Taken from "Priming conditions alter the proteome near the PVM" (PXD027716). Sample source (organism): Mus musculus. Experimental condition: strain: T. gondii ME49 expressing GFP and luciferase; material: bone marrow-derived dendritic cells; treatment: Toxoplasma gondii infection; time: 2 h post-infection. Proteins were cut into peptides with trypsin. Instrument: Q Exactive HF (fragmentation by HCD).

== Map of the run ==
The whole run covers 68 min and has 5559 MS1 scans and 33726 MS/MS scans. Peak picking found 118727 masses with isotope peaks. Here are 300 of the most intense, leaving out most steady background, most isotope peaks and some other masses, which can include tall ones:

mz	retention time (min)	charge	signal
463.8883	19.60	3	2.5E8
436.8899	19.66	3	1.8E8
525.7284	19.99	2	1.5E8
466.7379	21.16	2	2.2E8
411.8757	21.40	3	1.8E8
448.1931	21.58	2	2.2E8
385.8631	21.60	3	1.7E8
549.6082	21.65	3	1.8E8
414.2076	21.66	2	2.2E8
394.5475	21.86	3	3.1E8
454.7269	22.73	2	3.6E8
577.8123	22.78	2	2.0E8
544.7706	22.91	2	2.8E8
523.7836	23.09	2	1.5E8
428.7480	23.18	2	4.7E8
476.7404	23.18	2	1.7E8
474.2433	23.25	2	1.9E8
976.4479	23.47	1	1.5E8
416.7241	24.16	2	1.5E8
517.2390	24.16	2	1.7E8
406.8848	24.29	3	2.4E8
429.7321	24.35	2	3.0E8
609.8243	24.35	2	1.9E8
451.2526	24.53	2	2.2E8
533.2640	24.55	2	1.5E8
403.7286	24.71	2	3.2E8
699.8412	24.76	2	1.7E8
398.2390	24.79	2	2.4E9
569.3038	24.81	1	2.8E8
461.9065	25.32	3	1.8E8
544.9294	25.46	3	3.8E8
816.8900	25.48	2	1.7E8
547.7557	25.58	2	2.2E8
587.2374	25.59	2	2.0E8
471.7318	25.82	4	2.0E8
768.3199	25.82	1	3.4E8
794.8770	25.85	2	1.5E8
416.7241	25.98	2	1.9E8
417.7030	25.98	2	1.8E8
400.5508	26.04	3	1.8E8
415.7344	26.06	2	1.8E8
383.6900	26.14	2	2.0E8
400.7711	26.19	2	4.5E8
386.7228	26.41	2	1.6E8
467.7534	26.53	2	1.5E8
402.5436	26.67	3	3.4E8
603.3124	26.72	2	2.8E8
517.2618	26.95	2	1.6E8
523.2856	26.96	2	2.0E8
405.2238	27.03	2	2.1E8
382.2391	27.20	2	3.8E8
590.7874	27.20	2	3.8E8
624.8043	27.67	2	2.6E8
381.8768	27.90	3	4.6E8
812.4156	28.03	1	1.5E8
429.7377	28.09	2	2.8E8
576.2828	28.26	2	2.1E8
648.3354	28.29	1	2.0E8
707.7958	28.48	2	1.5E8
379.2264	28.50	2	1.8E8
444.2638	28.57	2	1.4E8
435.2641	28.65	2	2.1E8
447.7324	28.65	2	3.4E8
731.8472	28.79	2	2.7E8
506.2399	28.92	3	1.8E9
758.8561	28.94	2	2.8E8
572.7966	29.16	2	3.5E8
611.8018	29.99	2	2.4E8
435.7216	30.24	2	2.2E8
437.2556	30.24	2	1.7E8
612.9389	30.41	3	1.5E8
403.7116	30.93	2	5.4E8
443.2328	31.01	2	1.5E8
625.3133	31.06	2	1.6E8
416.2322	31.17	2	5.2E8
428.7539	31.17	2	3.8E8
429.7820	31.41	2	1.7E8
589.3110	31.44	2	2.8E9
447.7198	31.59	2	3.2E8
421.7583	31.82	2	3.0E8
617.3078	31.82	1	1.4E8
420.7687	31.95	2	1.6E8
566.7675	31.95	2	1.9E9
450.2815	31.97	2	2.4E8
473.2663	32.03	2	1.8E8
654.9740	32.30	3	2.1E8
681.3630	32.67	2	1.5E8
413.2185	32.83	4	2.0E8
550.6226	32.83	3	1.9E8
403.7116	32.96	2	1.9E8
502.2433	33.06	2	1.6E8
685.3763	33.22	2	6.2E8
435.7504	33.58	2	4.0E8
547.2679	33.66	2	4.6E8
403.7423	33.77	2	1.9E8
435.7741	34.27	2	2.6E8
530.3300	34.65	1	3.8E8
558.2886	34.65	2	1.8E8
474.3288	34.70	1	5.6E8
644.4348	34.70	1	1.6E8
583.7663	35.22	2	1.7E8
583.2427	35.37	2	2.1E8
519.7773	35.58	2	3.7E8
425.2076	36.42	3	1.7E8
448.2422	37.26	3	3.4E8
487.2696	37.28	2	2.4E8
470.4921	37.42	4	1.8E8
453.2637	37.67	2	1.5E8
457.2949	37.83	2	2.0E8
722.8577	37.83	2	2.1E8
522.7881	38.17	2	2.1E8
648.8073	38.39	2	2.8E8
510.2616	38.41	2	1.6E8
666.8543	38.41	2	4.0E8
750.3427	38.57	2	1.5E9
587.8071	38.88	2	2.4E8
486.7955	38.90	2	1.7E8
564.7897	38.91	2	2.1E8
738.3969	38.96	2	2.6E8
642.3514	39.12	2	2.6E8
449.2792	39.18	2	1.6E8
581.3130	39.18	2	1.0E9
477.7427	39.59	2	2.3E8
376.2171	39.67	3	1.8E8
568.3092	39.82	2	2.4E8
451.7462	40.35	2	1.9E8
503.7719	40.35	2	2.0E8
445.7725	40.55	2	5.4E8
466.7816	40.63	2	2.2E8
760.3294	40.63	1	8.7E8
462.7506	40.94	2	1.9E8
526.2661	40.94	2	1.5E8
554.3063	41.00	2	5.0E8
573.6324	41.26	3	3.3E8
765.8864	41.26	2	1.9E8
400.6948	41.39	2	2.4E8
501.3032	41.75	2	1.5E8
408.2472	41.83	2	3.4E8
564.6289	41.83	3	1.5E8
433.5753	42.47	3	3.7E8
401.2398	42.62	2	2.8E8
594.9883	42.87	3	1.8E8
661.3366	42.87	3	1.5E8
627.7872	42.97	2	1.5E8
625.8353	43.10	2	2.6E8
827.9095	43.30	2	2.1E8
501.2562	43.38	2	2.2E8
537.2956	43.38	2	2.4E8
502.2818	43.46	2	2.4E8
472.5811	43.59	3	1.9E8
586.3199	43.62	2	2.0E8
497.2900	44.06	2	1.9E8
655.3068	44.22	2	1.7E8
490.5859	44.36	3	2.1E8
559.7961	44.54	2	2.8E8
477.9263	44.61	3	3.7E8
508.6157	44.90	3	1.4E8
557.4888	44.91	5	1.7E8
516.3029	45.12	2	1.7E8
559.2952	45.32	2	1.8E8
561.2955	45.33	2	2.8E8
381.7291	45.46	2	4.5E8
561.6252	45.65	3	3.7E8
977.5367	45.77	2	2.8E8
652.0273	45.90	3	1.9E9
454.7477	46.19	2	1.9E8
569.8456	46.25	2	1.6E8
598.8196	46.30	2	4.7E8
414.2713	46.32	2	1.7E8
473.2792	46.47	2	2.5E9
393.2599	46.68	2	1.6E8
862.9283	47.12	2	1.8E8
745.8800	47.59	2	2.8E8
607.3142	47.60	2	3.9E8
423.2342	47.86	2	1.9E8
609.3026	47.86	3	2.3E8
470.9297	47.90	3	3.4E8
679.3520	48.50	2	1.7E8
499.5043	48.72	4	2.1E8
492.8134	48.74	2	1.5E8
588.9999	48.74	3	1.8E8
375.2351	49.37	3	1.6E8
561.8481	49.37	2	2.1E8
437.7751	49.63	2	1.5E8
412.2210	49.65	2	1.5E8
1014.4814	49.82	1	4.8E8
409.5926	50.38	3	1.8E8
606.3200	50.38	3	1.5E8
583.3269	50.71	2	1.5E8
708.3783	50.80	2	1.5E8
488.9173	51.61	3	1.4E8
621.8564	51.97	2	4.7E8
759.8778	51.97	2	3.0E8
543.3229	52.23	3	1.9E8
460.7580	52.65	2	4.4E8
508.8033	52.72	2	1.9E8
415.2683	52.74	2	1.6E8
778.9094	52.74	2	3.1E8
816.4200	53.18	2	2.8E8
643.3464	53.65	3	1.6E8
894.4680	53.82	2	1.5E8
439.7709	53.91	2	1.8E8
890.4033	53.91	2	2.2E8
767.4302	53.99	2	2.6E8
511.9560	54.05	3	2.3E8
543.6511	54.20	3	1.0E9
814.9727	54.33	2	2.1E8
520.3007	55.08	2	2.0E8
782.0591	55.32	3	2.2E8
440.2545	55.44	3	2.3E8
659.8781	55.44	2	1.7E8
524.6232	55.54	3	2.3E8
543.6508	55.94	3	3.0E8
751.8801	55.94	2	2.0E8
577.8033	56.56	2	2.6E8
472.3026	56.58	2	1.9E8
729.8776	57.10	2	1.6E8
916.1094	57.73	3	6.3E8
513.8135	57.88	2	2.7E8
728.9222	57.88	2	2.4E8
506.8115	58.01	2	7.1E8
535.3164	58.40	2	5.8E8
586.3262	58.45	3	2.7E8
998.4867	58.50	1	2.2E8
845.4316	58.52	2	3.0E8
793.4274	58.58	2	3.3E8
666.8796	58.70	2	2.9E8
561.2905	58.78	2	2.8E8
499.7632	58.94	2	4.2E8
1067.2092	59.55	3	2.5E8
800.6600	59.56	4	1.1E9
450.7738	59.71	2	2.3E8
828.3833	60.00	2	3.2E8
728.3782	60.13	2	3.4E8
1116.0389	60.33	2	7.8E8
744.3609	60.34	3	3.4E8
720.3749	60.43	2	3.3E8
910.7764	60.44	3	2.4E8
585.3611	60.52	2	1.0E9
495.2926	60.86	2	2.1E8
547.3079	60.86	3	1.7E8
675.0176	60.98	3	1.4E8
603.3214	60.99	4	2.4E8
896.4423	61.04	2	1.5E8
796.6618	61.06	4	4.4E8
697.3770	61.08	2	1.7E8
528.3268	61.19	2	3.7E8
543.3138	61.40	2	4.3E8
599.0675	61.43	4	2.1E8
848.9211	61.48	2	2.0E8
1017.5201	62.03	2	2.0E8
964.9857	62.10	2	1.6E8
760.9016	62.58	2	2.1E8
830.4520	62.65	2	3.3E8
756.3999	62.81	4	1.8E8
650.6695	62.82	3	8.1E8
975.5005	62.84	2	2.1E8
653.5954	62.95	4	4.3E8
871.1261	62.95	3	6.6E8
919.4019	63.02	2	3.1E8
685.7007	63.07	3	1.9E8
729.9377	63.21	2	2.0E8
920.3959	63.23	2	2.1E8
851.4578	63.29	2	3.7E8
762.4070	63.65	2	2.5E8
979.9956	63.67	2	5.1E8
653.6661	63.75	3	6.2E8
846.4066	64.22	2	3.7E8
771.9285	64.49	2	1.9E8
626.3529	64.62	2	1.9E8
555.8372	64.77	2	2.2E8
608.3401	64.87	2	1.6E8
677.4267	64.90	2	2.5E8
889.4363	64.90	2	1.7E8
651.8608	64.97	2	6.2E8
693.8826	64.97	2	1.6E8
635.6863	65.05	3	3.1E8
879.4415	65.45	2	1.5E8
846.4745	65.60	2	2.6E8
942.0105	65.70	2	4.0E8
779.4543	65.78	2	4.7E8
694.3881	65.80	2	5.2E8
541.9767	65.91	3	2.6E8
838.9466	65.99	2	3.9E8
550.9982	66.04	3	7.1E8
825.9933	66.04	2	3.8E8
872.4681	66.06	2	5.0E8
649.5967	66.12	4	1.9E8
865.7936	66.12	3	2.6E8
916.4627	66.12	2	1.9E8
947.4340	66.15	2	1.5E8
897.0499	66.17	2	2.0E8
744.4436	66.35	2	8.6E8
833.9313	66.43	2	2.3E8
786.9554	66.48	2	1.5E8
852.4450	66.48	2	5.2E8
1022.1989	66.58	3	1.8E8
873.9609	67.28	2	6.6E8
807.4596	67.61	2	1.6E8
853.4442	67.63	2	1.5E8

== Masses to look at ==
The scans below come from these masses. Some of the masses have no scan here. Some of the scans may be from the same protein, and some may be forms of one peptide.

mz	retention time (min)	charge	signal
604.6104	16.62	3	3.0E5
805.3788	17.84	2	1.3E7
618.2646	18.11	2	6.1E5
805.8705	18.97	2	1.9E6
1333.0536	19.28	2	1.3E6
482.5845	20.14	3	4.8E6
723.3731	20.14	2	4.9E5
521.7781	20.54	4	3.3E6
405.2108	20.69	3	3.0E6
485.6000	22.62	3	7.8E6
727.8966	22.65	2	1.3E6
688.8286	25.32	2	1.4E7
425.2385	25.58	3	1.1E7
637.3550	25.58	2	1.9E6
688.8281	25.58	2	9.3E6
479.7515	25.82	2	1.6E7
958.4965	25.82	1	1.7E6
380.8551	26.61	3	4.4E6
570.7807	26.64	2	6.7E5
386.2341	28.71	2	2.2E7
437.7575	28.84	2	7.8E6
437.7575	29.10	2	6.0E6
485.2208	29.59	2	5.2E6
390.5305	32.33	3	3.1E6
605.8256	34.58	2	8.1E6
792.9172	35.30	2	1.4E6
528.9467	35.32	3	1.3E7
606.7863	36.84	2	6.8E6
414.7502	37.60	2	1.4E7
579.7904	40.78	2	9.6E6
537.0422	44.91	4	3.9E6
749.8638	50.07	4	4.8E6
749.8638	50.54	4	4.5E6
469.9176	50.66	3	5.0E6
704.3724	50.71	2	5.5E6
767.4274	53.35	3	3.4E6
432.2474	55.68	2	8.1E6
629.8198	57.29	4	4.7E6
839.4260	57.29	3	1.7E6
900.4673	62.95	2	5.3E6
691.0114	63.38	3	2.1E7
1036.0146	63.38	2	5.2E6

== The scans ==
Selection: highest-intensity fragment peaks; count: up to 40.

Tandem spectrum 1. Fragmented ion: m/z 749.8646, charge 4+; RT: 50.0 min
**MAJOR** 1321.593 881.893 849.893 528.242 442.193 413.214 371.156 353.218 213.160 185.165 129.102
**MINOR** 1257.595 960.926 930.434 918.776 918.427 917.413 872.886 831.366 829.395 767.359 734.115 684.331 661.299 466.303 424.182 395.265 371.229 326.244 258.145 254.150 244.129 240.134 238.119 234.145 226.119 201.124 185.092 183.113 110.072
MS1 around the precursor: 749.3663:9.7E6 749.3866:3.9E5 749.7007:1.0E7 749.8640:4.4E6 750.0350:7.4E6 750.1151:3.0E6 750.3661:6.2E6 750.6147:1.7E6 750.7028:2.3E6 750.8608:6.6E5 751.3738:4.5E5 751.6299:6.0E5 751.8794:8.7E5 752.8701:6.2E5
Candidate: DKELLVHVEEM[Oxidation]PEDQLDHSFQVQSK, 60%
Assignments:
y1-H2O 129.102
imm. H 110.072
b2-H2O 226.119
y14(2+) 829.395
y2 234.145
b2 244.129
y23(3+) 918.427

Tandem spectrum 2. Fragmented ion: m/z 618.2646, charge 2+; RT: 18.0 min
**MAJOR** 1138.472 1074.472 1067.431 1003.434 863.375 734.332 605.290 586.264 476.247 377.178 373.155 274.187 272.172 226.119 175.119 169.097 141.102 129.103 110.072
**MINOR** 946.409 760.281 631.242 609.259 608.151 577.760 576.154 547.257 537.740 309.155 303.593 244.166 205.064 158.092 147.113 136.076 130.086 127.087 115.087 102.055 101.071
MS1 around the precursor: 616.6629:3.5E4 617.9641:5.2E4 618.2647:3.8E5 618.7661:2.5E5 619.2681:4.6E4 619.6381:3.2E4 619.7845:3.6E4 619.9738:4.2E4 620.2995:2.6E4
Candidate: PAGM[Oxidation]EEEVSDR, 99%
Assignments:
a2 141.102
y9-CH4SO 1003.434
precursor-CH4SO(2+) 586.264
y1 175.119
b2 169.097
y9 1067.431
y7 863.375
y10 1138.472
y10-CH4SO 1074.472
y6 734.332
b3 226.119
y3 377.178
y5 605.290
y4 476.247
b4 373.155
y8-CH4SO 946.409
y1-NH3 158.092
imm. E 102.055
precursor-H2O(2+) 609.259
int GM[Oxidation] 205.064
b7 760.281
b4-CH4SO 309.155
b6 631.242

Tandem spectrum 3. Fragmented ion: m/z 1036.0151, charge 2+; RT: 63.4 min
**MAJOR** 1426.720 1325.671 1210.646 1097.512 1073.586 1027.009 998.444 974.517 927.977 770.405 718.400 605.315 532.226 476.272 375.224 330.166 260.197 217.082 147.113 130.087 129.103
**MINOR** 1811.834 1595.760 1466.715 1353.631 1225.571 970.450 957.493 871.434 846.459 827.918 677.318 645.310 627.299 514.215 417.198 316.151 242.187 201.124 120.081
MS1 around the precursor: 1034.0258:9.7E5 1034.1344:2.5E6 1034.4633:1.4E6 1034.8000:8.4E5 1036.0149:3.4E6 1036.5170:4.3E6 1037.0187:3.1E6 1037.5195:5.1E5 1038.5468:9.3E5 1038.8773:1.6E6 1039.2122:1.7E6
Candidate: TDLSDLTDHVQQLETDLK, 99%
Assignments:
y2 260.197
y1 147.113
y4 476.272
y1-H2O 129.103
y16(2+) 927.977
b2 217.082
y5 605.315
b5 532.226
y3 375.224
y8 974.517
b3 330.166
precursor-H2O(2+) 1027.009
y1-NH3 130.087
y13(2+) 770.405
b9 998.444
y10 1210.646
b10 1097.512
y12 1426.720
y6 718.400
y11 1325.671
y9 1073.586
b5-H2O 514.215
y15(2+) 871.434
b11 1225.571
b16 1811.834
int DLS 316.151
b6 645.310
y2-H2O 242.187
b14 1595.760
y7 846.459
b12 1353.631
b4 417.198
y8-NH3 957.493
b13 1466.715
y14(2+) 827.918
b6-H2O 627.299
int LS 201.124
a9 970.450
b12(2+) 677.318

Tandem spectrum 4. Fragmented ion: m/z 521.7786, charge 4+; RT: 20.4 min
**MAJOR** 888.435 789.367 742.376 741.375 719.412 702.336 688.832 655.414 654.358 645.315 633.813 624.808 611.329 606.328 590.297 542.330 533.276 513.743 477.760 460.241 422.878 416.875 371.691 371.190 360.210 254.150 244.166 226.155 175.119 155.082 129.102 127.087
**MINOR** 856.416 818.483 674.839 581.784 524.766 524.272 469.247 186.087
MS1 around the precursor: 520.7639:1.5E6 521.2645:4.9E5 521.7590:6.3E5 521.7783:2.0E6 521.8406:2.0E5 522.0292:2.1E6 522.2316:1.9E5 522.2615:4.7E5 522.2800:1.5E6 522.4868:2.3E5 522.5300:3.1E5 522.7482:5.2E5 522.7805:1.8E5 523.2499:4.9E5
Candidate: DRKPNPQTQNSVLSM[Oxidation]KPK, 90%
Assignments:
y6 719.412
y5 606.328
b11(2+) 633.813
y1-H2O 129.102
b10(2+) 590.297
b11-H2O(2+) 624.808
y6-CH4SO 655.414
b9(2+) 533.276
b11(3+) 422.878
y2-H2O 226.155
y6(2+) 360.210
y5-CH4SO 542.330
b5 611.329
b8-H2O(2+) 460.241
y2 244.166
b8(2+) 469.247
b10-NH3(2+) 581.784
y7 818.483
b9-NH3(2+) 524.766
b9-H2O(2+) 524.272
b12-NH3(2+) 674.839
Probably mixed in: GPVSGPC[Carbamidomethyl]AAAR [z=2] - b2 155.082, y1 175.119, b3 254.150, y6 645.315, y7 702.336, y8 789.367, y9 888.435

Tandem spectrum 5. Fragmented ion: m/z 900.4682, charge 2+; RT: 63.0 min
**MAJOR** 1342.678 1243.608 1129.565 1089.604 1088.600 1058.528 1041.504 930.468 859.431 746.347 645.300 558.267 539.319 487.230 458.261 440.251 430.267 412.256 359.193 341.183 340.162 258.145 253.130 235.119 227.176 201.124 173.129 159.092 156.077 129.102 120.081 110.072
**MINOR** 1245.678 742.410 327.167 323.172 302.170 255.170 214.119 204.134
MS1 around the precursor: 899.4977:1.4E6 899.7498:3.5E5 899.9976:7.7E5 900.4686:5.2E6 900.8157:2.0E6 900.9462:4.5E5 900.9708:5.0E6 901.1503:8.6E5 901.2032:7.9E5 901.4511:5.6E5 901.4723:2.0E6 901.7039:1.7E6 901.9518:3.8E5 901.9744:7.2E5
Candidate: unknown

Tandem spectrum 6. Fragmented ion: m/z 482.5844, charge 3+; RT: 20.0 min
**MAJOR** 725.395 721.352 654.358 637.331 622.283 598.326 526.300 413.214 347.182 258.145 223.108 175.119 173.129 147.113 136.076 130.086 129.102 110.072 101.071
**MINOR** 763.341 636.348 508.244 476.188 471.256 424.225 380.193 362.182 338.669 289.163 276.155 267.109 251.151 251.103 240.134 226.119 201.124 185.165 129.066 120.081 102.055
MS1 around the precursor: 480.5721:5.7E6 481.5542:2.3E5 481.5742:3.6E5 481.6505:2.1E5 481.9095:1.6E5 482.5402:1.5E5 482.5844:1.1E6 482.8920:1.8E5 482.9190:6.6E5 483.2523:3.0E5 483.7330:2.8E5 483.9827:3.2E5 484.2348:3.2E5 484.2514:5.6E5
Candidate: SYKENVAQLHEK, 99%
Assignments:
y1-H2O 129.102
a2 223.108
imm. H 110.072
b5 622.283
y6 725.395
y3 413.214
y5 654.358
y4 526.300
imm. Y 136.076
y1 147.113
b6 721.352
y5-NH3 637.331
y2-H2O 258.145
y10(2+) 598.326
y1-NH3 130.086
imm. Q 101.071
int HE 267.109
y5-H2O 636.348
imm. E 102.055
int LH 251.151
y2 276.155
b4 508.244
int KENV 471.256
int LHE 380.193
int LHE-H2O 362.182
b2 251.103

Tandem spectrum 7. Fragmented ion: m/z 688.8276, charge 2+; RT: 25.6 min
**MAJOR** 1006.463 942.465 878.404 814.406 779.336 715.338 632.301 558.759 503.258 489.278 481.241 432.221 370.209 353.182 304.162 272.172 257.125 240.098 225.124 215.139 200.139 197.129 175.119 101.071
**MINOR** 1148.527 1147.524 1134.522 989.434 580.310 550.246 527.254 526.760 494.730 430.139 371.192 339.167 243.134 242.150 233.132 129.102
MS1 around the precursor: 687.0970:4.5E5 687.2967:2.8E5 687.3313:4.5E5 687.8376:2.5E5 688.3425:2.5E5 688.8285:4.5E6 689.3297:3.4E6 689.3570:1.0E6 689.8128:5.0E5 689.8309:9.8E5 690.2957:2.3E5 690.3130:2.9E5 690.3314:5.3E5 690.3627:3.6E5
Candidate: ELQQVM[Oxidation]EAQER, 99%
Assignments:
y6 779.336
b3-H2O 353.182
y7 878.404
imm. Q 101.071
y5 632.301
y6-CH4SO 715.338
y8 1006.463
y9-H2O(2+) 558.759
a2 215.139
y4 503.258
y7-CH4SO 814.406
y1 175.119
y8-CH4SO 942.465
y3 432.221
b2-H2O 225.124
int QQ 257.125
b4-H2O 481.241
y2 304.162
int LQQ 370.209
y9 1134.522
int LQ 242.150
b3 371.192
y8-NH3 989.434
y8-H2O(2+) 494.730
b2 243.134
b5-H2O 580.310

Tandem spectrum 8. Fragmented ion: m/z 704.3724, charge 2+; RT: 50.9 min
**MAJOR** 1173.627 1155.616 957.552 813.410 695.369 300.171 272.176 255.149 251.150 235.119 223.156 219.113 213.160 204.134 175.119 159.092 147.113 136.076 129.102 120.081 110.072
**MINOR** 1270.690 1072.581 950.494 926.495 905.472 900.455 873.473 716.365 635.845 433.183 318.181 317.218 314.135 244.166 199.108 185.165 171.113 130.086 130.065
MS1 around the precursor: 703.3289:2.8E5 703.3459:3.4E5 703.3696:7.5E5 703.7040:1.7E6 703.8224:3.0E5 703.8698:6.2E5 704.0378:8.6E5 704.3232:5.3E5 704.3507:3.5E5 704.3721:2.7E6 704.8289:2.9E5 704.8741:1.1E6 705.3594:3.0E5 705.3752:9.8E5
Candidate: HPTDPLASFPGLR, 90%
Assignments:
b2 235.119
y9 957.552
imm. H 110.072
precursor-H2O(2+) 695.369
y11-H2O 1155.616
y11 1173.627
y1 175.119
imm. F 120.081
b4-H2O 433.183
int PTD 314.135
y12 1270.690
y10 1072.581
int GL 171.113
y12(2+) 635.845
int PT 199.108

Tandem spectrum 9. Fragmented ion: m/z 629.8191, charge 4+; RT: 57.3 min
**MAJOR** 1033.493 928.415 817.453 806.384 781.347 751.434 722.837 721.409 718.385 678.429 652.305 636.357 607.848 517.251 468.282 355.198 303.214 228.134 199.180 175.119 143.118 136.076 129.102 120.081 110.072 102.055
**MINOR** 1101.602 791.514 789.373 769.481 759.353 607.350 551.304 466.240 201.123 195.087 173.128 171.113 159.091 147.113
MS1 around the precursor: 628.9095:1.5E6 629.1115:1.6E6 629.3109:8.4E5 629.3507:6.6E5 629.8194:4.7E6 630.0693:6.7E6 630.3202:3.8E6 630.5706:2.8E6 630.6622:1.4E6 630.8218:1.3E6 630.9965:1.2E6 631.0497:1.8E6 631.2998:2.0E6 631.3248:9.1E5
Candidate: GHSLAGEEFM[Oxidation]GLGLGNLVSGGVDKR, 99%
Assignments:
imm. F 120.081
y7 718.385
y13(2+) 636.357
y2 303.214
b8 781.347
y8 817.453
y15(2+) 721.409
y1 175.119
imm. H 110.072
int GL-CO 143.118
imm. E 102.055
b9 928.415
b7 652.305
y12(2+) 607.848
int NL 228.134
y11(2+) 551.304
int SL 201.123
int GL 171.113
y11 1101.602
b2 195.087
int SL-CO 173.128
b5 466.240

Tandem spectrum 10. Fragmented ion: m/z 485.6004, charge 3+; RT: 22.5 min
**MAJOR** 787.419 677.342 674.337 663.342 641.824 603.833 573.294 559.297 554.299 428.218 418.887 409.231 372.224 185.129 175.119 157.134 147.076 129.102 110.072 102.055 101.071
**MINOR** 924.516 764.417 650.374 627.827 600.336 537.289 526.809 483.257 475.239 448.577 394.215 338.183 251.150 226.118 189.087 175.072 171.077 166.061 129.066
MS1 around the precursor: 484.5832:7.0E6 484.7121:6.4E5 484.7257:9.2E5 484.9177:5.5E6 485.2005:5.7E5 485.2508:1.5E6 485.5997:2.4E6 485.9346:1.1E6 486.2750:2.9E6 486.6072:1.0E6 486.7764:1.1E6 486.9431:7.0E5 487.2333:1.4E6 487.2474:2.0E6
Candidate: ESSVKPQVVEPQK, 90%
Assignments:
imm. Q 101.071
y1-H2O 129.102
y3 372.224
a1 102.055
a2 189.087
y8 924.516
y5 600.336
y9(2+) 526.809
y4-H2O 483.257
Probably mixed in: SSQISGQNLQPHR [z=3] - b2 175.072, y1 175.119, y3 409.231, y4 537.289, y5 650.374, y6 764.417

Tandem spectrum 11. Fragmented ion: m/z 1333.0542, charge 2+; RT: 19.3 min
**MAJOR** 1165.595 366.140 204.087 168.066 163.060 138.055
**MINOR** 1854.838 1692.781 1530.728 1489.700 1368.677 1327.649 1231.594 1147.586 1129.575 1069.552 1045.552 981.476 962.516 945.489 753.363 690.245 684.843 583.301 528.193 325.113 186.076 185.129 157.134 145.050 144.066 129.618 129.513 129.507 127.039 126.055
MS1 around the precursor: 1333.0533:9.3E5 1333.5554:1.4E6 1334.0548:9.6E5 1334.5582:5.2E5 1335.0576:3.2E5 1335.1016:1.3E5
Candidate: unidentified

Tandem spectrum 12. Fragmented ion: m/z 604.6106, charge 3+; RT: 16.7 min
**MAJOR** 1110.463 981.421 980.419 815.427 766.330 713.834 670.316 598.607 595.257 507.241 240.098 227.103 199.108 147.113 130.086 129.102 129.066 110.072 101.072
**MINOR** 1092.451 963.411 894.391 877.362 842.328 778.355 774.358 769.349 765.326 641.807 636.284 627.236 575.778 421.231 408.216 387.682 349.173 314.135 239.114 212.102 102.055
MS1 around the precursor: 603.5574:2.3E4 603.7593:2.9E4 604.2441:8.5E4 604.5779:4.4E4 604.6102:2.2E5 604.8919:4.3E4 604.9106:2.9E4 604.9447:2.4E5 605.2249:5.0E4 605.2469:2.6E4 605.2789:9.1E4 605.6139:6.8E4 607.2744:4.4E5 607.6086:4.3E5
Candidate: QQESGDQSHPDSQQLK, 90%
Assignments:
y7 815.427
y1-H2O 129.102
precursor-H2O(3+) 598.607
b2-NH3 240.098
y1 147.113
imm. H 110.072
y13(2+) 713.834
y12(2+) 670.316
y1-NH3 130.086
a1 101.072
y14(2+) 778.355
y14-H2O(2+) 769.349
imm. E 102.055
y11(2+) 641.807
y7(2+) 408.216
y10-NH3(2+) 575.778
b2-H2O 239.114
b8-H2O 842.328
b6-H2O 627.236

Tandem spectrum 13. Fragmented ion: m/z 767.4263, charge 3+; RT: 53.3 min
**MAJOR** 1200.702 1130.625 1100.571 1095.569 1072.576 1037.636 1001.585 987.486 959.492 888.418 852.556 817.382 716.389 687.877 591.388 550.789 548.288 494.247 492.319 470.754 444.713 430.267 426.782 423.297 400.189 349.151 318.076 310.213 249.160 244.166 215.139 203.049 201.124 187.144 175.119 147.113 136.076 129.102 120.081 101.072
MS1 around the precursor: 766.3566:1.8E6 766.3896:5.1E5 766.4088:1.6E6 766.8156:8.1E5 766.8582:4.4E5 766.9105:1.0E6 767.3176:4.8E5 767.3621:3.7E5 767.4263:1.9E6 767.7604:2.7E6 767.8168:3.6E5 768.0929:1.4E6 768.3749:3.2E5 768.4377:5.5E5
Candidate: SRPSSASSGAVLYGQPLLVSVPK, 90%
Assignments:
b11 987.486
b10 888.418
y8 852.556
imm. Y 136.076
b12 1100.571
y2 244.166
y10 1037.636
b10(2+) 444.713
b11(2+) 494.247
y11 1200.702
y1-H2O 129.102
y1 147.113
a11 959.492
y4 430.267
b9 817.382
int YGQ 349.151
int PLLV 423.297
imm. Q 101.072
a12 1072.576
b9-H2O(2+) 400.189
b12(2+) 550.789
y8(2+) 426.782

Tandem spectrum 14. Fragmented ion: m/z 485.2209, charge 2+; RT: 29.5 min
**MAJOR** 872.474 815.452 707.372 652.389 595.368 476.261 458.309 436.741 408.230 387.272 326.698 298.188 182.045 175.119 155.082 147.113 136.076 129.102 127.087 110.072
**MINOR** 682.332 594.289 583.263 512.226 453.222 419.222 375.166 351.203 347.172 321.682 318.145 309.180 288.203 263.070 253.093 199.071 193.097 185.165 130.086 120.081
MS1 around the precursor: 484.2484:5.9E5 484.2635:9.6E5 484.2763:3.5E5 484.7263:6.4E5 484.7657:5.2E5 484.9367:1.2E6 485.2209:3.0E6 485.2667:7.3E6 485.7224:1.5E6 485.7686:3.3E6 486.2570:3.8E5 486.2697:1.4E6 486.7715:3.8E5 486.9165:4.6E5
Candidate: DM[Oxidation]LNEGFK, 90%
Assignments:
y6 707.372
y1-H2O 129.102
y1 147.113
y5 594.289
imm. F 120.081
b2 263.070
y1-NH3 130.086
precursor-CH4SO(2+) 453.222
y3 351.203
b2-CH4SO 199.071

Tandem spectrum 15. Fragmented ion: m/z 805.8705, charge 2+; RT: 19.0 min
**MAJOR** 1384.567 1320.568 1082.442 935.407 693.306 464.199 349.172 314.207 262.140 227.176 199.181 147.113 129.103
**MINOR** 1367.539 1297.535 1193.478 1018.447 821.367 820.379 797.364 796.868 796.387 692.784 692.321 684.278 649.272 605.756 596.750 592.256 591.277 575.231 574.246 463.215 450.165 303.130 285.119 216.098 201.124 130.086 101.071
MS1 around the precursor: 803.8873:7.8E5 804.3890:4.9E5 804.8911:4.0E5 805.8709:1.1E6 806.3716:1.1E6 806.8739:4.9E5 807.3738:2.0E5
Candidate: ILSSQM[Oxidation]NQTQN[Deamidated]SDK, 85% or ILSSQM[Oxidation]N[Deamidated]QTQNSDK, 10%
The site of the modification is ambiguous.
Assignments for the first candidate:
a2 199.181
b2 227.176
y4 464.199
y8 935.407
y12 1384.567
y6 693.306
y9 1082.442
y3 349.172
y12-CH4SO 1320.568
y2 262.140
b3 314.207
y1-H2O 129.103
y1 147.113
y5 592.256
y11 1297.535
imm. Q 101.071
y9-CH4SO 1018.447
y5-NH3 575.231
y10-NH3 1193.478
y7 821.367
y10-H2O(2+) 596.750
y11(2+) 649.272
y12(2+) 692.784
int LS 201.124
int SQ 216.098
y5-H2O 574.246
y12-NH3(2+) 684.278
int SSQM[Oxidation] 450.165
y10(2+) 605.756
y12-NH3 1367.539
precursor-NH3(2+) 797.364
int SSQ 303.130
precursor-H2O(2+) 796.868
y1-NH3 130.086
int SSQ-H2O 285.119

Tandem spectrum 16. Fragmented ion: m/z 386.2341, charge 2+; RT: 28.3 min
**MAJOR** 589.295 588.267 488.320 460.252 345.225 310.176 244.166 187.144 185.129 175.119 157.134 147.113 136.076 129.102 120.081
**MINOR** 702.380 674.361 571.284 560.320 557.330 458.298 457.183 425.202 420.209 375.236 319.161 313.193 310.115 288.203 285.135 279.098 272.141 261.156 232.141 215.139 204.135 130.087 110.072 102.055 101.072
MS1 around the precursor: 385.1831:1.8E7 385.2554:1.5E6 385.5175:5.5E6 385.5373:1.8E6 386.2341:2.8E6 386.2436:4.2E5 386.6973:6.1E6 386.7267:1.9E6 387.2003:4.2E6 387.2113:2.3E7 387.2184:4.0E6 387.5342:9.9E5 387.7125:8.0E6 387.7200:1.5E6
Candidate: TLEALPK, 90%
Assignments:
a2 187.144
y2 244.166
y1-H2O 129.102
y1 147.113
y5 557.330
y1-NH3 130.087
b2 215.139
imm. E 102.055
Probably mixed in: ALEDLGR [z=2] - y1 175.119, b2 185.129, y2 232.141, y3 345.225, y4 460.252, y5 589.295, y6 702.380

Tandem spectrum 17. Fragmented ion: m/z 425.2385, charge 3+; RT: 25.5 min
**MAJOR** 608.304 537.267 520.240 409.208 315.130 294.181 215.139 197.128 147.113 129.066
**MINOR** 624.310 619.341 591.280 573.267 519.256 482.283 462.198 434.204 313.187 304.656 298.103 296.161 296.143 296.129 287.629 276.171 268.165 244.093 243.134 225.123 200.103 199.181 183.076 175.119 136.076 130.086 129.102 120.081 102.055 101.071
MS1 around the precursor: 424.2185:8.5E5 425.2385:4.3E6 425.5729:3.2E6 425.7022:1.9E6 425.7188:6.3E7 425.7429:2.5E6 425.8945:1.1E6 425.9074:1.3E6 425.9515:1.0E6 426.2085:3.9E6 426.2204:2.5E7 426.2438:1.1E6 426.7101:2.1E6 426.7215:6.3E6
Candidate: LEAVEIHHGIR, 90%
Assignments:
a2 215.139
b2-H2O 225.123
b2 243.134
b3-H2O 296.161
imm. E 102.055
y1 175.119
y5 619.341
y4 482.283

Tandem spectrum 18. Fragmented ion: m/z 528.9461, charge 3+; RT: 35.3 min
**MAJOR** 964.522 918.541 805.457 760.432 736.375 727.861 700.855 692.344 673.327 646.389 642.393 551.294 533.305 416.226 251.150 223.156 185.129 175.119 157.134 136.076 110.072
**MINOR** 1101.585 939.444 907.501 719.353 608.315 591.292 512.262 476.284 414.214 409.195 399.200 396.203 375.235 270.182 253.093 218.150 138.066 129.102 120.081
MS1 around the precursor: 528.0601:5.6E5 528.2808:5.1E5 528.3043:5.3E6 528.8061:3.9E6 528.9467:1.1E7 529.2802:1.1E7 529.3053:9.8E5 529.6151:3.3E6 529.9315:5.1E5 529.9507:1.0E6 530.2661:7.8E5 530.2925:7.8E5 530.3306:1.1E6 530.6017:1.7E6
Candidate: LAGQNHGFNLGTTVR, 99%
Assignments:
imm. H 110.072
a2 157.134
y5 533.305
y13(2+) 700.855
y9 964.522
y14(2+) 736.375
y1 175.119
b2 185.129
y14-NH3(2+) 727.861
y13-NH3(2+) 692.344
y7 760.432
y6 646.389
y10(2+) 551.294
y4 476.284
b9 939.444
y8 907.501
y11(2+) 608.315
y10 1101.585
imm. F 120.081
y3 375.235
Probably mixed in: HIYLLPSGR [z=2] - b2 251.150, b3 414.214, y4 416.226, y6 642.393, y7 805.457, y8 918.541

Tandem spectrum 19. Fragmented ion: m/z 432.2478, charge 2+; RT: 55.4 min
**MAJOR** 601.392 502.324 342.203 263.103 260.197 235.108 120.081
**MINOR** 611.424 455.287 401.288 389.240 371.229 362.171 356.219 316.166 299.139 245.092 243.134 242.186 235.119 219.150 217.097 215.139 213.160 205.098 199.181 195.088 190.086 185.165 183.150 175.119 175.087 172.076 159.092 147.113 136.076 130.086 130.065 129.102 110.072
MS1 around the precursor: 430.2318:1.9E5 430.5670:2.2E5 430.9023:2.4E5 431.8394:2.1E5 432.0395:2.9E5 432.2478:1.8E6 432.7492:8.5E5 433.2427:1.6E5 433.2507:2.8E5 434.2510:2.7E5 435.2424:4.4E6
Candidate: DFVLELK, 99%
Assignments:
a2 235.108
y5 601.392
imm. F 120.081
y4 502.324
y2 260.197
b2 263.103
int VLE 342.203
y1 147.113
y3-H2O 371.229
int VL 213.160
int LE 243.134
y3 389.240
y1-H2O 129.102
int VL-CO 185.165
y1-NH3 130.086
b2-H2O 245.092
y2-H2O 242.186
int LE-CO 215.139
b3 362.171
int VLEL 455.287
int LEL 356.219

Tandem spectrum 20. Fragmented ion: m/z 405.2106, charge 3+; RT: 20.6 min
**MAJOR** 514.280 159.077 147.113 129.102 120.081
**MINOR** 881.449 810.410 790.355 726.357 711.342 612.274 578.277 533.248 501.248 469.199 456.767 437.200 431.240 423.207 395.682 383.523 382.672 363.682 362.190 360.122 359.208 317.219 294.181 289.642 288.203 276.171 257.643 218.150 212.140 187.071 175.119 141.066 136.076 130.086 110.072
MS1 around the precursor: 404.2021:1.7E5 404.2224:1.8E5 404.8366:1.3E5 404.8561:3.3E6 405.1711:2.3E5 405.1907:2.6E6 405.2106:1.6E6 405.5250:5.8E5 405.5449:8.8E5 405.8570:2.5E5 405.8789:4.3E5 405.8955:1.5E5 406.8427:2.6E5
Candidate: DAN[Deamidated]GRPDAVVAK, 99%
Assignments:
y1-H2O 129.102
a2 159.077
y1 147.113
y10(2+) 514.280
y1-NH3 130.086
y9(2+) 456.767
y2 218.150
b2 187.071
b6 612.274
y3 317.219

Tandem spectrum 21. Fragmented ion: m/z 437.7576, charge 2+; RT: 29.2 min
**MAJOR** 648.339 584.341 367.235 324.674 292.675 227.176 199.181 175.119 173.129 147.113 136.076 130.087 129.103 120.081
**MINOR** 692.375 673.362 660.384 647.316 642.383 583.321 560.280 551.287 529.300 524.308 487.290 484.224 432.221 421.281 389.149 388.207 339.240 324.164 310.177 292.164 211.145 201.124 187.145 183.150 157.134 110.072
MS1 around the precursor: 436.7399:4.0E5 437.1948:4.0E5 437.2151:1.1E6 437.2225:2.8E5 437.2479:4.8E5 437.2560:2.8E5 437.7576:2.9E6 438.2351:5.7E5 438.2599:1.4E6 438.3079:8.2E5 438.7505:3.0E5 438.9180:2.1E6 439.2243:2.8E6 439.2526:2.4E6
Candidate: LIPGM[Oxidation]SIK, 90%
Assignments:
a2 199.181
y6 648.339
y6(2+) 324.674
y6-CH4SO 584.341
y1-H2O 129.103
y1 147.113
y6-CH4SO(2+) 292.675
b2 227.176
y1-NH3 130.087
y5 551.287
int PGM[Oxidation]S 389.149
y5-CH4SO 487.290

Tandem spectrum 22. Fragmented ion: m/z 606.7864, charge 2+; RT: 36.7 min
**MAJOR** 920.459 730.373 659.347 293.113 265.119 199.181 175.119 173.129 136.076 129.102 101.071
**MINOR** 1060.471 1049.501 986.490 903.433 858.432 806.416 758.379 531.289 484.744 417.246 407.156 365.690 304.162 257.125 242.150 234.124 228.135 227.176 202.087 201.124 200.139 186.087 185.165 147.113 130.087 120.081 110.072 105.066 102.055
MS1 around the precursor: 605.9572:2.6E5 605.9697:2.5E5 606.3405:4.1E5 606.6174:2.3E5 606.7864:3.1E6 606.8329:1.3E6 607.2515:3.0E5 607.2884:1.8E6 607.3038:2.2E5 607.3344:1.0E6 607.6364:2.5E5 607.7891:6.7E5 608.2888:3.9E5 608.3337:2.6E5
Candidate: YENFQNLER, 99%
Assignments:
imm. Y 136.076
a2 265.119
y7 920.459
y1 175.119
b2 293.113
y5 659.347
imm. Q 101.071
y4 531.289
y6 806.416
imm. F 120.081
b3 407.156
y2 304.162
imm. E 102.055
int NL-CO 200.139
y8 1049.501
y7-NH3 903.433
y3 417.246
int NL 228.135

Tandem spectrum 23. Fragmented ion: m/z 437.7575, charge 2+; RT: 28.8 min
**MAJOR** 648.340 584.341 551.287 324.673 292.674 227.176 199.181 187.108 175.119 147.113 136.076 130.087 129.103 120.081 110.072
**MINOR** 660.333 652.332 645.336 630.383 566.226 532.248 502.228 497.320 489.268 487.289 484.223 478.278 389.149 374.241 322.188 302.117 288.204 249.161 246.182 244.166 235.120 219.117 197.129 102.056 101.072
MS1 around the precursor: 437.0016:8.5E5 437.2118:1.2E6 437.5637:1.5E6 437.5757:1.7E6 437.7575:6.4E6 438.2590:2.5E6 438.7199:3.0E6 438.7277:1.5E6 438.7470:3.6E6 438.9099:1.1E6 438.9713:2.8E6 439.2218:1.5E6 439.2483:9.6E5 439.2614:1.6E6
Same precursor as scan 21 and at about the same time. Shared peaks include scan 21's b2, y1, y5, y6 and y6(2+).
Candidate: LIPGM[Oxidation]SIK, 90%
Assignments:
a2 199.181
y6(2+) 324.673
y6 648.340
y6-CH4SO 584.341
y1-H2O 129.103
y1 147.113
y6-CH4SO(2+) 292.674
y1-NH3 130.087
b2 227.176
y5 551.287
int PGM[Oxidation] 302.117
int PGM[Oxidation]S 389.149
y5-CH4SO 487.289

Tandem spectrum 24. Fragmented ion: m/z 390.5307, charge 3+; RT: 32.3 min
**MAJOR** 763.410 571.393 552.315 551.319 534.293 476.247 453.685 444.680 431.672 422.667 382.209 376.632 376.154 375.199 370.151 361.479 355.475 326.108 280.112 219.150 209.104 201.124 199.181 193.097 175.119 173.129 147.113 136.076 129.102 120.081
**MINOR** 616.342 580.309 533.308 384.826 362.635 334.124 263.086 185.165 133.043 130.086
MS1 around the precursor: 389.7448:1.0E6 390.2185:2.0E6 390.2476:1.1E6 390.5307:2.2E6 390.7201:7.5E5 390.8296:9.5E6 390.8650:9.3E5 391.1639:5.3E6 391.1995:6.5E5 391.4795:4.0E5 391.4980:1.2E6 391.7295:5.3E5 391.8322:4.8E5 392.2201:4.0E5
Candidate: C[Carbamidomethyl]FVFDRPTK, 90%
Assignments:
imm. F 120.081
y1 147.113
y6 763.410
a2 280.112
y1-H2O 129.102
y6(2+) 382.209
y5 616.342
y1-NH3 130.086
a1 133.043

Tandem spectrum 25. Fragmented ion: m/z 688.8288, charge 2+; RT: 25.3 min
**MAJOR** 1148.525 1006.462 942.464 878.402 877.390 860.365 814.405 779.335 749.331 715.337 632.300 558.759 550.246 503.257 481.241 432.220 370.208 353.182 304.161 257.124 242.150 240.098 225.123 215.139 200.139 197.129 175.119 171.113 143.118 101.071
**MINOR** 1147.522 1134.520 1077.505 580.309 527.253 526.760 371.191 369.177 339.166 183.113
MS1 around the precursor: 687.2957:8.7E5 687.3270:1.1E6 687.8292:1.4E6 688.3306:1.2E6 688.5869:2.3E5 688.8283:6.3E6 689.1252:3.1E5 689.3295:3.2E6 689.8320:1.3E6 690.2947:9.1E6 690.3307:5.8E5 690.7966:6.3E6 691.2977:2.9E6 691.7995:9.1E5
The same precursor as scan 7 and at about the same time. The peaks in common include that scan's y2, y3, y4, y5, y6, y7, y8 and y9.
Candidate: ELQQVM[Oxidation]EAQER, 99%
Assignments:
y6 779.335
y7 878.402
b3-H2O 353.182
imm. Q 101.071
y5 632.300
y6-CH4SO 715.337
a2 215.139
y9-H2O(2+) 558.759
y8 1006.462
y4 503.257
y7-CH4SO 814.405
y1 175.119
y8-CH4SO 942.464
b2-H2O 225.123
y3 432.220
int QQ 257.124
b4-H2O 481.241
y2 304.161
int LQQ 370.208
int LQ 242.150
b3 371.191
y9 1134.520
b5-H2O 580.309

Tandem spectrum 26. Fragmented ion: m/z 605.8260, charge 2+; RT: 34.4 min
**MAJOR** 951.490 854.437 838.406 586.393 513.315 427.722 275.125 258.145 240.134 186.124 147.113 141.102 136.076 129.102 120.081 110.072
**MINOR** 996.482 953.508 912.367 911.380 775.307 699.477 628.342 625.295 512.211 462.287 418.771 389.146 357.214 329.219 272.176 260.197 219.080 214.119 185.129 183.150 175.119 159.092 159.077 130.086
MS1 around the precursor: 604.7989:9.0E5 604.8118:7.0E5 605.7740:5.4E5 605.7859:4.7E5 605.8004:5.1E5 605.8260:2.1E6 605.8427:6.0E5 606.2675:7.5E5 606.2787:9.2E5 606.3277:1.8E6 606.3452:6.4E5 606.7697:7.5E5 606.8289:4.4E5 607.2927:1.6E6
Candidate: ASVVPEDQPLR, 99%
Assignments:
y7 854.437
b3-H2O 240.134
b3 258.145
y7(2+) 427.722
y4 513.315
b2 159.077
y1 175.119
a4 329.219
y8 953.508
y5 628.342
b4 357.214

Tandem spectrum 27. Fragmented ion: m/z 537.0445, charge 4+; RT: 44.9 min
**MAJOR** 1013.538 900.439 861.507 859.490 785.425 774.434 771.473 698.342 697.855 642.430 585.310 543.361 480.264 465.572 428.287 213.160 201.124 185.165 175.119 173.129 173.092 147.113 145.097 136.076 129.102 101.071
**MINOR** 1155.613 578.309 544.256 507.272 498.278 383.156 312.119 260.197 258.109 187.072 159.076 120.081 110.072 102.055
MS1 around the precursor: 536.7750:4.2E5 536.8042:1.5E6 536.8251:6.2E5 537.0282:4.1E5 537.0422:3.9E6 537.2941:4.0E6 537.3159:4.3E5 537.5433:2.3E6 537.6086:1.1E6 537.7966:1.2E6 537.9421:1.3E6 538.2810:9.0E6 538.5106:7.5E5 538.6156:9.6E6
Candidate: C[Carbamidomethyl]KPSAPQTLHQILQDPALK, 60%
Assignments:
y4 428.287
y1-H2O 129.102
imm. Q 101.071
y1 147.113
imm. H 110.072
y2 260.197
b5 544.256

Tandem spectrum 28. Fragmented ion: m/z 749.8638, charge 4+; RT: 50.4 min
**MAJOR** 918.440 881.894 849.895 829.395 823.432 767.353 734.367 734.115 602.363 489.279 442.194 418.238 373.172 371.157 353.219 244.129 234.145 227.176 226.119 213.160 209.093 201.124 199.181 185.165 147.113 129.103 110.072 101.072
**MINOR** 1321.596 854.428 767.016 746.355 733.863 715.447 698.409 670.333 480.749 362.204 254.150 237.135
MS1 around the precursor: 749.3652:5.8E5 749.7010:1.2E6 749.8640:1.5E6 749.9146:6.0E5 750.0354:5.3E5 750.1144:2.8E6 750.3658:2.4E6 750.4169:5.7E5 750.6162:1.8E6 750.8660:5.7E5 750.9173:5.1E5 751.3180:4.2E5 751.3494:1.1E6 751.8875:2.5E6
Candidate: DKELLVHVEEM[Oxidation]PEDQLDHSFQVQSK, 90%
Assignments:
y1-H2O 129.103
imm. H 110.072
b2-H2O 226.119
y14(2+) 829.395
y2 234.145
b2 244.129
b7(2+) 418.238
b3 373.172
y19(3+)+i 767.353
y1 147.113
y23(3+) 918.440
precursor-CH4SO(4+)+i 734.115
y7 823.432
imm. Q 101.072
precursor-CH4SO(4+)+2i 734.367
b6 698.409
y8(2+) 480.749
y19(3+) 767.016
y3 362.204
b11(2+) 670.333
precursor-CH4SO(4+) 733.863

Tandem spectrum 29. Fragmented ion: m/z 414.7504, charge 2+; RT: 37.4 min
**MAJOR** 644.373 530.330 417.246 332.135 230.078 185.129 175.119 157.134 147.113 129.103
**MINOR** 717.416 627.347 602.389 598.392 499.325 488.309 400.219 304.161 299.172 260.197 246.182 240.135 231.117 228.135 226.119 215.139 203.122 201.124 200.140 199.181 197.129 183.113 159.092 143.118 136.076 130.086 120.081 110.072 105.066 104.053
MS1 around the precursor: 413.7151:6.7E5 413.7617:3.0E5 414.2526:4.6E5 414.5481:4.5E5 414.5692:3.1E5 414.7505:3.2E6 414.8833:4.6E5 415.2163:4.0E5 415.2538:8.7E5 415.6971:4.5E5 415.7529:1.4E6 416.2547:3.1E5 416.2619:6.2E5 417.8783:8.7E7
Candidate: AINILER, 99%
Assignments:
y5 644.373
a2 157.134
y1 175.119
y3 417.246
b2 185.129
y4 530.330
int IN 228.135
y5-NH3 627.347
int IN-CO 200.140
b3 299.172
y2 304.161
y3-NH3 400.219

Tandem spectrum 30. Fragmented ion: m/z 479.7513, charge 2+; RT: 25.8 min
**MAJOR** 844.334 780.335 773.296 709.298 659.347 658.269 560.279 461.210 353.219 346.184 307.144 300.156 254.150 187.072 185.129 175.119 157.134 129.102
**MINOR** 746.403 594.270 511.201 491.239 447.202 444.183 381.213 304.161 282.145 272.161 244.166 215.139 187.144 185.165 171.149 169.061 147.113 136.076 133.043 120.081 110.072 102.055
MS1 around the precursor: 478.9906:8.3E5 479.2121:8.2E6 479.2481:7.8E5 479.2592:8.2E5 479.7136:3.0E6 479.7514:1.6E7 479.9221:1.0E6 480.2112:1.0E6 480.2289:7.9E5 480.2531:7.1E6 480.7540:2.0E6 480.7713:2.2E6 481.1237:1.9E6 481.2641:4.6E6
Candidate: EGIVVN[Deamidated]GNR, 98%
Assignments:
y4 461.210
y5 560.279
y6 659.347
y3 346.184
b3 300.156
b2 187.072
y1 175.119
b4-H2O 381.213
y4-NH3 444.183
b3-H2O 282.145
b2-H2O 169.061
a3 272.161
a1 102.055

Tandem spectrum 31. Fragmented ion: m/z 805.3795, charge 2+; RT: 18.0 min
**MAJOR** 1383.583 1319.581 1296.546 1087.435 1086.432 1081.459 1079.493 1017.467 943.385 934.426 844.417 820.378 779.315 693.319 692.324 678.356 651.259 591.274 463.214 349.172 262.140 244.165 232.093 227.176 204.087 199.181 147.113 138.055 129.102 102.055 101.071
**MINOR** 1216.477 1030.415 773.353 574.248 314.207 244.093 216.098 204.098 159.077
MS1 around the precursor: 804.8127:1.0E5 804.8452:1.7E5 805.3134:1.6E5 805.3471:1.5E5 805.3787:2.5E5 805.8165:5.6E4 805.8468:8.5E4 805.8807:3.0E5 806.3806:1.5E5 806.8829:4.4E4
Relative to scan 15, this peptide measures about 0.98 Da lighter. The peaks in common include scan 15's b2, b3, y1, y2 and y3. Moved by the same mass: scan 15's y4 to 463.214, y5 to 591.274, y6 to 692.324, y7 to 820.378, y8 to 934.426.
Candidate: ILSSQM[Oxidation]NQTQNSDK, 99%
Assignments:
a2 199.181
b2 227.176
y4 463.214
y6 692.324
y8 934.426
y1 147.113
y9 1081.459
y3 349.172
y12 1383.583
y1-H2O 129.102
y5 591.274
y9-CH4SO 1017.467
y12-CH4SO 1319.581
imm. Q 101.071
y2 262.140
y11 1296.546
y7 820.378
b3 314.207
int SQ 216.098
b7-NH3 773.353
y5-NH3 574.248

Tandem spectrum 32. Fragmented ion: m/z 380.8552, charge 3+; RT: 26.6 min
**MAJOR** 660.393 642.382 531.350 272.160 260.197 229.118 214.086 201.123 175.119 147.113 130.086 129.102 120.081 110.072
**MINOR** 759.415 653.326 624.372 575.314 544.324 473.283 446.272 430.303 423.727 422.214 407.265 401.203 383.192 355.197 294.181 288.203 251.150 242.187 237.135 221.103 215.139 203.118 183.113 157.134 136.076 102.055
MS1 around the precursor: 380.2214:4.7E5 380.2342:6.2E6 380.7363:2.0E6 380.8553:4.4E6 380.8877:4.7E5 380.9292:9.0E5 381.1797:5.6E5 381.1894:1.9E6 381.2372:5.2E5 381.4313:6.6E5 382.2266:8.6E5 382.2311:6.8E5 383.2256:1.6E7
Candidate: FM[Oxidation]SSQHLFK, 99%
Assignments:
imm. F 120.081
imm. H 110.072
y1-H2O 129.102
y1 147.113
y1-NH3 130.086
y2 294.181
y7(2+) 423.727
y3 407.265
y6 759.415
y4 544.324

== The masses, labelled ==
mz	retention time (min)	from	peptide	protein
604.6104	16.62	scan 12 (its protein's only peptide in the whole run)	QQESGDQSHPDSQQLK	Kif15 (rests on one peptide)
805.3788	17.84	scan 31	ILSSQM[Oxidation]NQTQNSDK	Gbp7
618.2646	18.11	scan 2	PAGM[Oxidation]EEEVSDR	Arfgef2
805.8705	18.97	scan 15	ILSSQM[Oxidation]NQTQN[Deamidated]SDK (site uncertain)	Gbp7
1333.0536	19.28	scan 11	unknown	-
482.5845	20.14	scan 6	SYKENVAQLHEK	Gbp7
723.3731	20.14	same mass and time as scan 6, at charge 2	SYKENVAQLHEK	Gbp7
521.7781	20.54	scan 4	DRKPNPQTQNSVLSM[Oxidation]KPK	Themis2
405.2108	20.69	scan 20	DAN[Deamidated]GRPDAVVAK	Usp4
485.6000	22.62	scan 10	ESSVKPQVVEPQK	Themis2
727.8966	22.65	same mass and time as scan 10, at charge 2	ESSVKPQVVEPQK	Themis2
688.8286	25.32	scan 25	ELQQVM[Oxidation]EAQER	Gbp7
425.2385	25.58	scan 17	LEAVEIHHGIR	Themis2
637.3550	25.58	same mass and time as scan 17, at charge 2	LEAVEIHHGIR	Themis2
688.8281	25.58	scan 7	ELQQVM[Oxidation]EAQER	Gbp7
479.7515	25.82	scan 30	EGIVVN[Deamidated]GNR	Gbp7
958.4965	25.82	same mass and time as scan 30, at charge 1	EGIVVN[Deamidated]GNR	Gbp7
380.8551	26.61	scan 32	FM[Oxidation]SSQHLFK	Arfgef2
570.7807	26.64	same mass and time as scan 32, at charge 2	FM[Oxidation]SSQHLFK	Arfgef2
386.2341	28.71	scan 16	TLEALPK	Themis2 (or a close relative)
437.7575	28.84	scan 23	LIPGM[Oxidation]SIK	Gbp7
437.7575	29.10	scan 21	LIPGM[Oxidation]SIK	Gbp7
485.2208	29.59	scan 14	DM[Oxidation]LNEGFK	Gbp7
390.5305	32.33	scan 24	C[Carbamidomethyl]FVFDRPTK	Gbp7
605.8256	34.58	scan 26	ASVVPEDQPLR	Themis2
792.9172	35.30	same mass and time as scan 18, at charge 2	LAGQNHGFNLGTTVR	Gbp7
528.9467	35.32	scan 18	LAGQNHGFNLGTTVR	Gbp7
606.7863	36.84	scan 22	YENFQNLER	Mgl2
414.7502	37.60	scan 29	AINILER	Gbp7
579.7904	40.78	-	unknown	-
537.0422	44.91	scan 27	C[Carbamidomethyl]KPSAPQTLHQILQDPALK (uncertain)	Themis2, if the peptide is right
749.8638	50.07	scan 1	DKELLVHVEEM[Oxidation]PEDQLDHSFQVQSK (uncertain)	Gbp7, if the peptide is right
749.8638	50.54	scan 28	DKELLVHVEEM[Oxidation]PEDQLDHSFQVQSK	Gbp7
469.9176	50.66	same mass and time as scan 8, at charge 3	HPTDPLASFPGLR	Themis2
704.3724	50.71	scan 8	HPTDPLASFPGLR	Themis2
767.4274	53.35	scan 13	SRPSSASSGAVLYGQPLLVSVPK	Usp4
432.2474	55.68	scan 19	DFVLELK	Gbp7
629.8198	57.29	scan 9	GHSLAGEEFM[Oxidation]GLGLGNLVSGGVDKR	Arfgef2
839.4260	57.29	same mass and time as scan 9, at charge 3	GHSLAGEEFM[Oxidation]GLGLGNLVSGGVDKR	Arfgef2
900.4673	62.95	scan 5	unknown	-
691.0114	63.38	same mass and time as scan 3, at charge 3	TDLSDLTDHVQQLETDLK	Mgl2
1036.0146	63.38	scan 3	TDLSDLTDHVQQLETDLK	Mgl2

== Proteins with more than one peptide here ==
- Scans 2, 9 and 32: 3 peptides of Brefeldin A-inhibited guanine nucleotide-exchange protein 2 (Arfgef2, A2A5R2). These scans cover residues 1034-1058, 1498-1508 and 1612-1620 of its 1792 residues.
- Scans 3 and 22: 2 peptides of Macrophage galactose N-acetyl-galactosamine specific lectin 2 (Mgl2, A9XX86). These scans cover residues 5-13 and 154-171 of its 381 residues.
- Scans 4, 8, 10, 16, 17 and 26: 6 peptides of Protein THEMIS2 (Themis2, Q91YX0). These scans cover residues 121-142, 465-477, 573-585, 596-602 and 617-634 of its 663 residues. 1 of the peptides could also come from a close relative. Scan 27 may belong here too.
- Scans 6, 7, 14, 15, 18, 19, 21, 23, 24, 25, 28, 29, 30 and 31: 11 peptides of Guanylate-binding protein 7 (Gbp7, Q91Z40). These scans cover residues 27-33, 58-72, 182-188, 206-213, 233-266, 283-291, 511-533, 558-565 and 621-634 of its 638 residues. Scan 1 may belong here too.
- Scans 13 and 20: 2 peptides of Ubiquitin carboxyl-terminal hydrolase 4 (Usp4, P35123). These scans cover residues 422-433 and 589-611 of its 962 residues.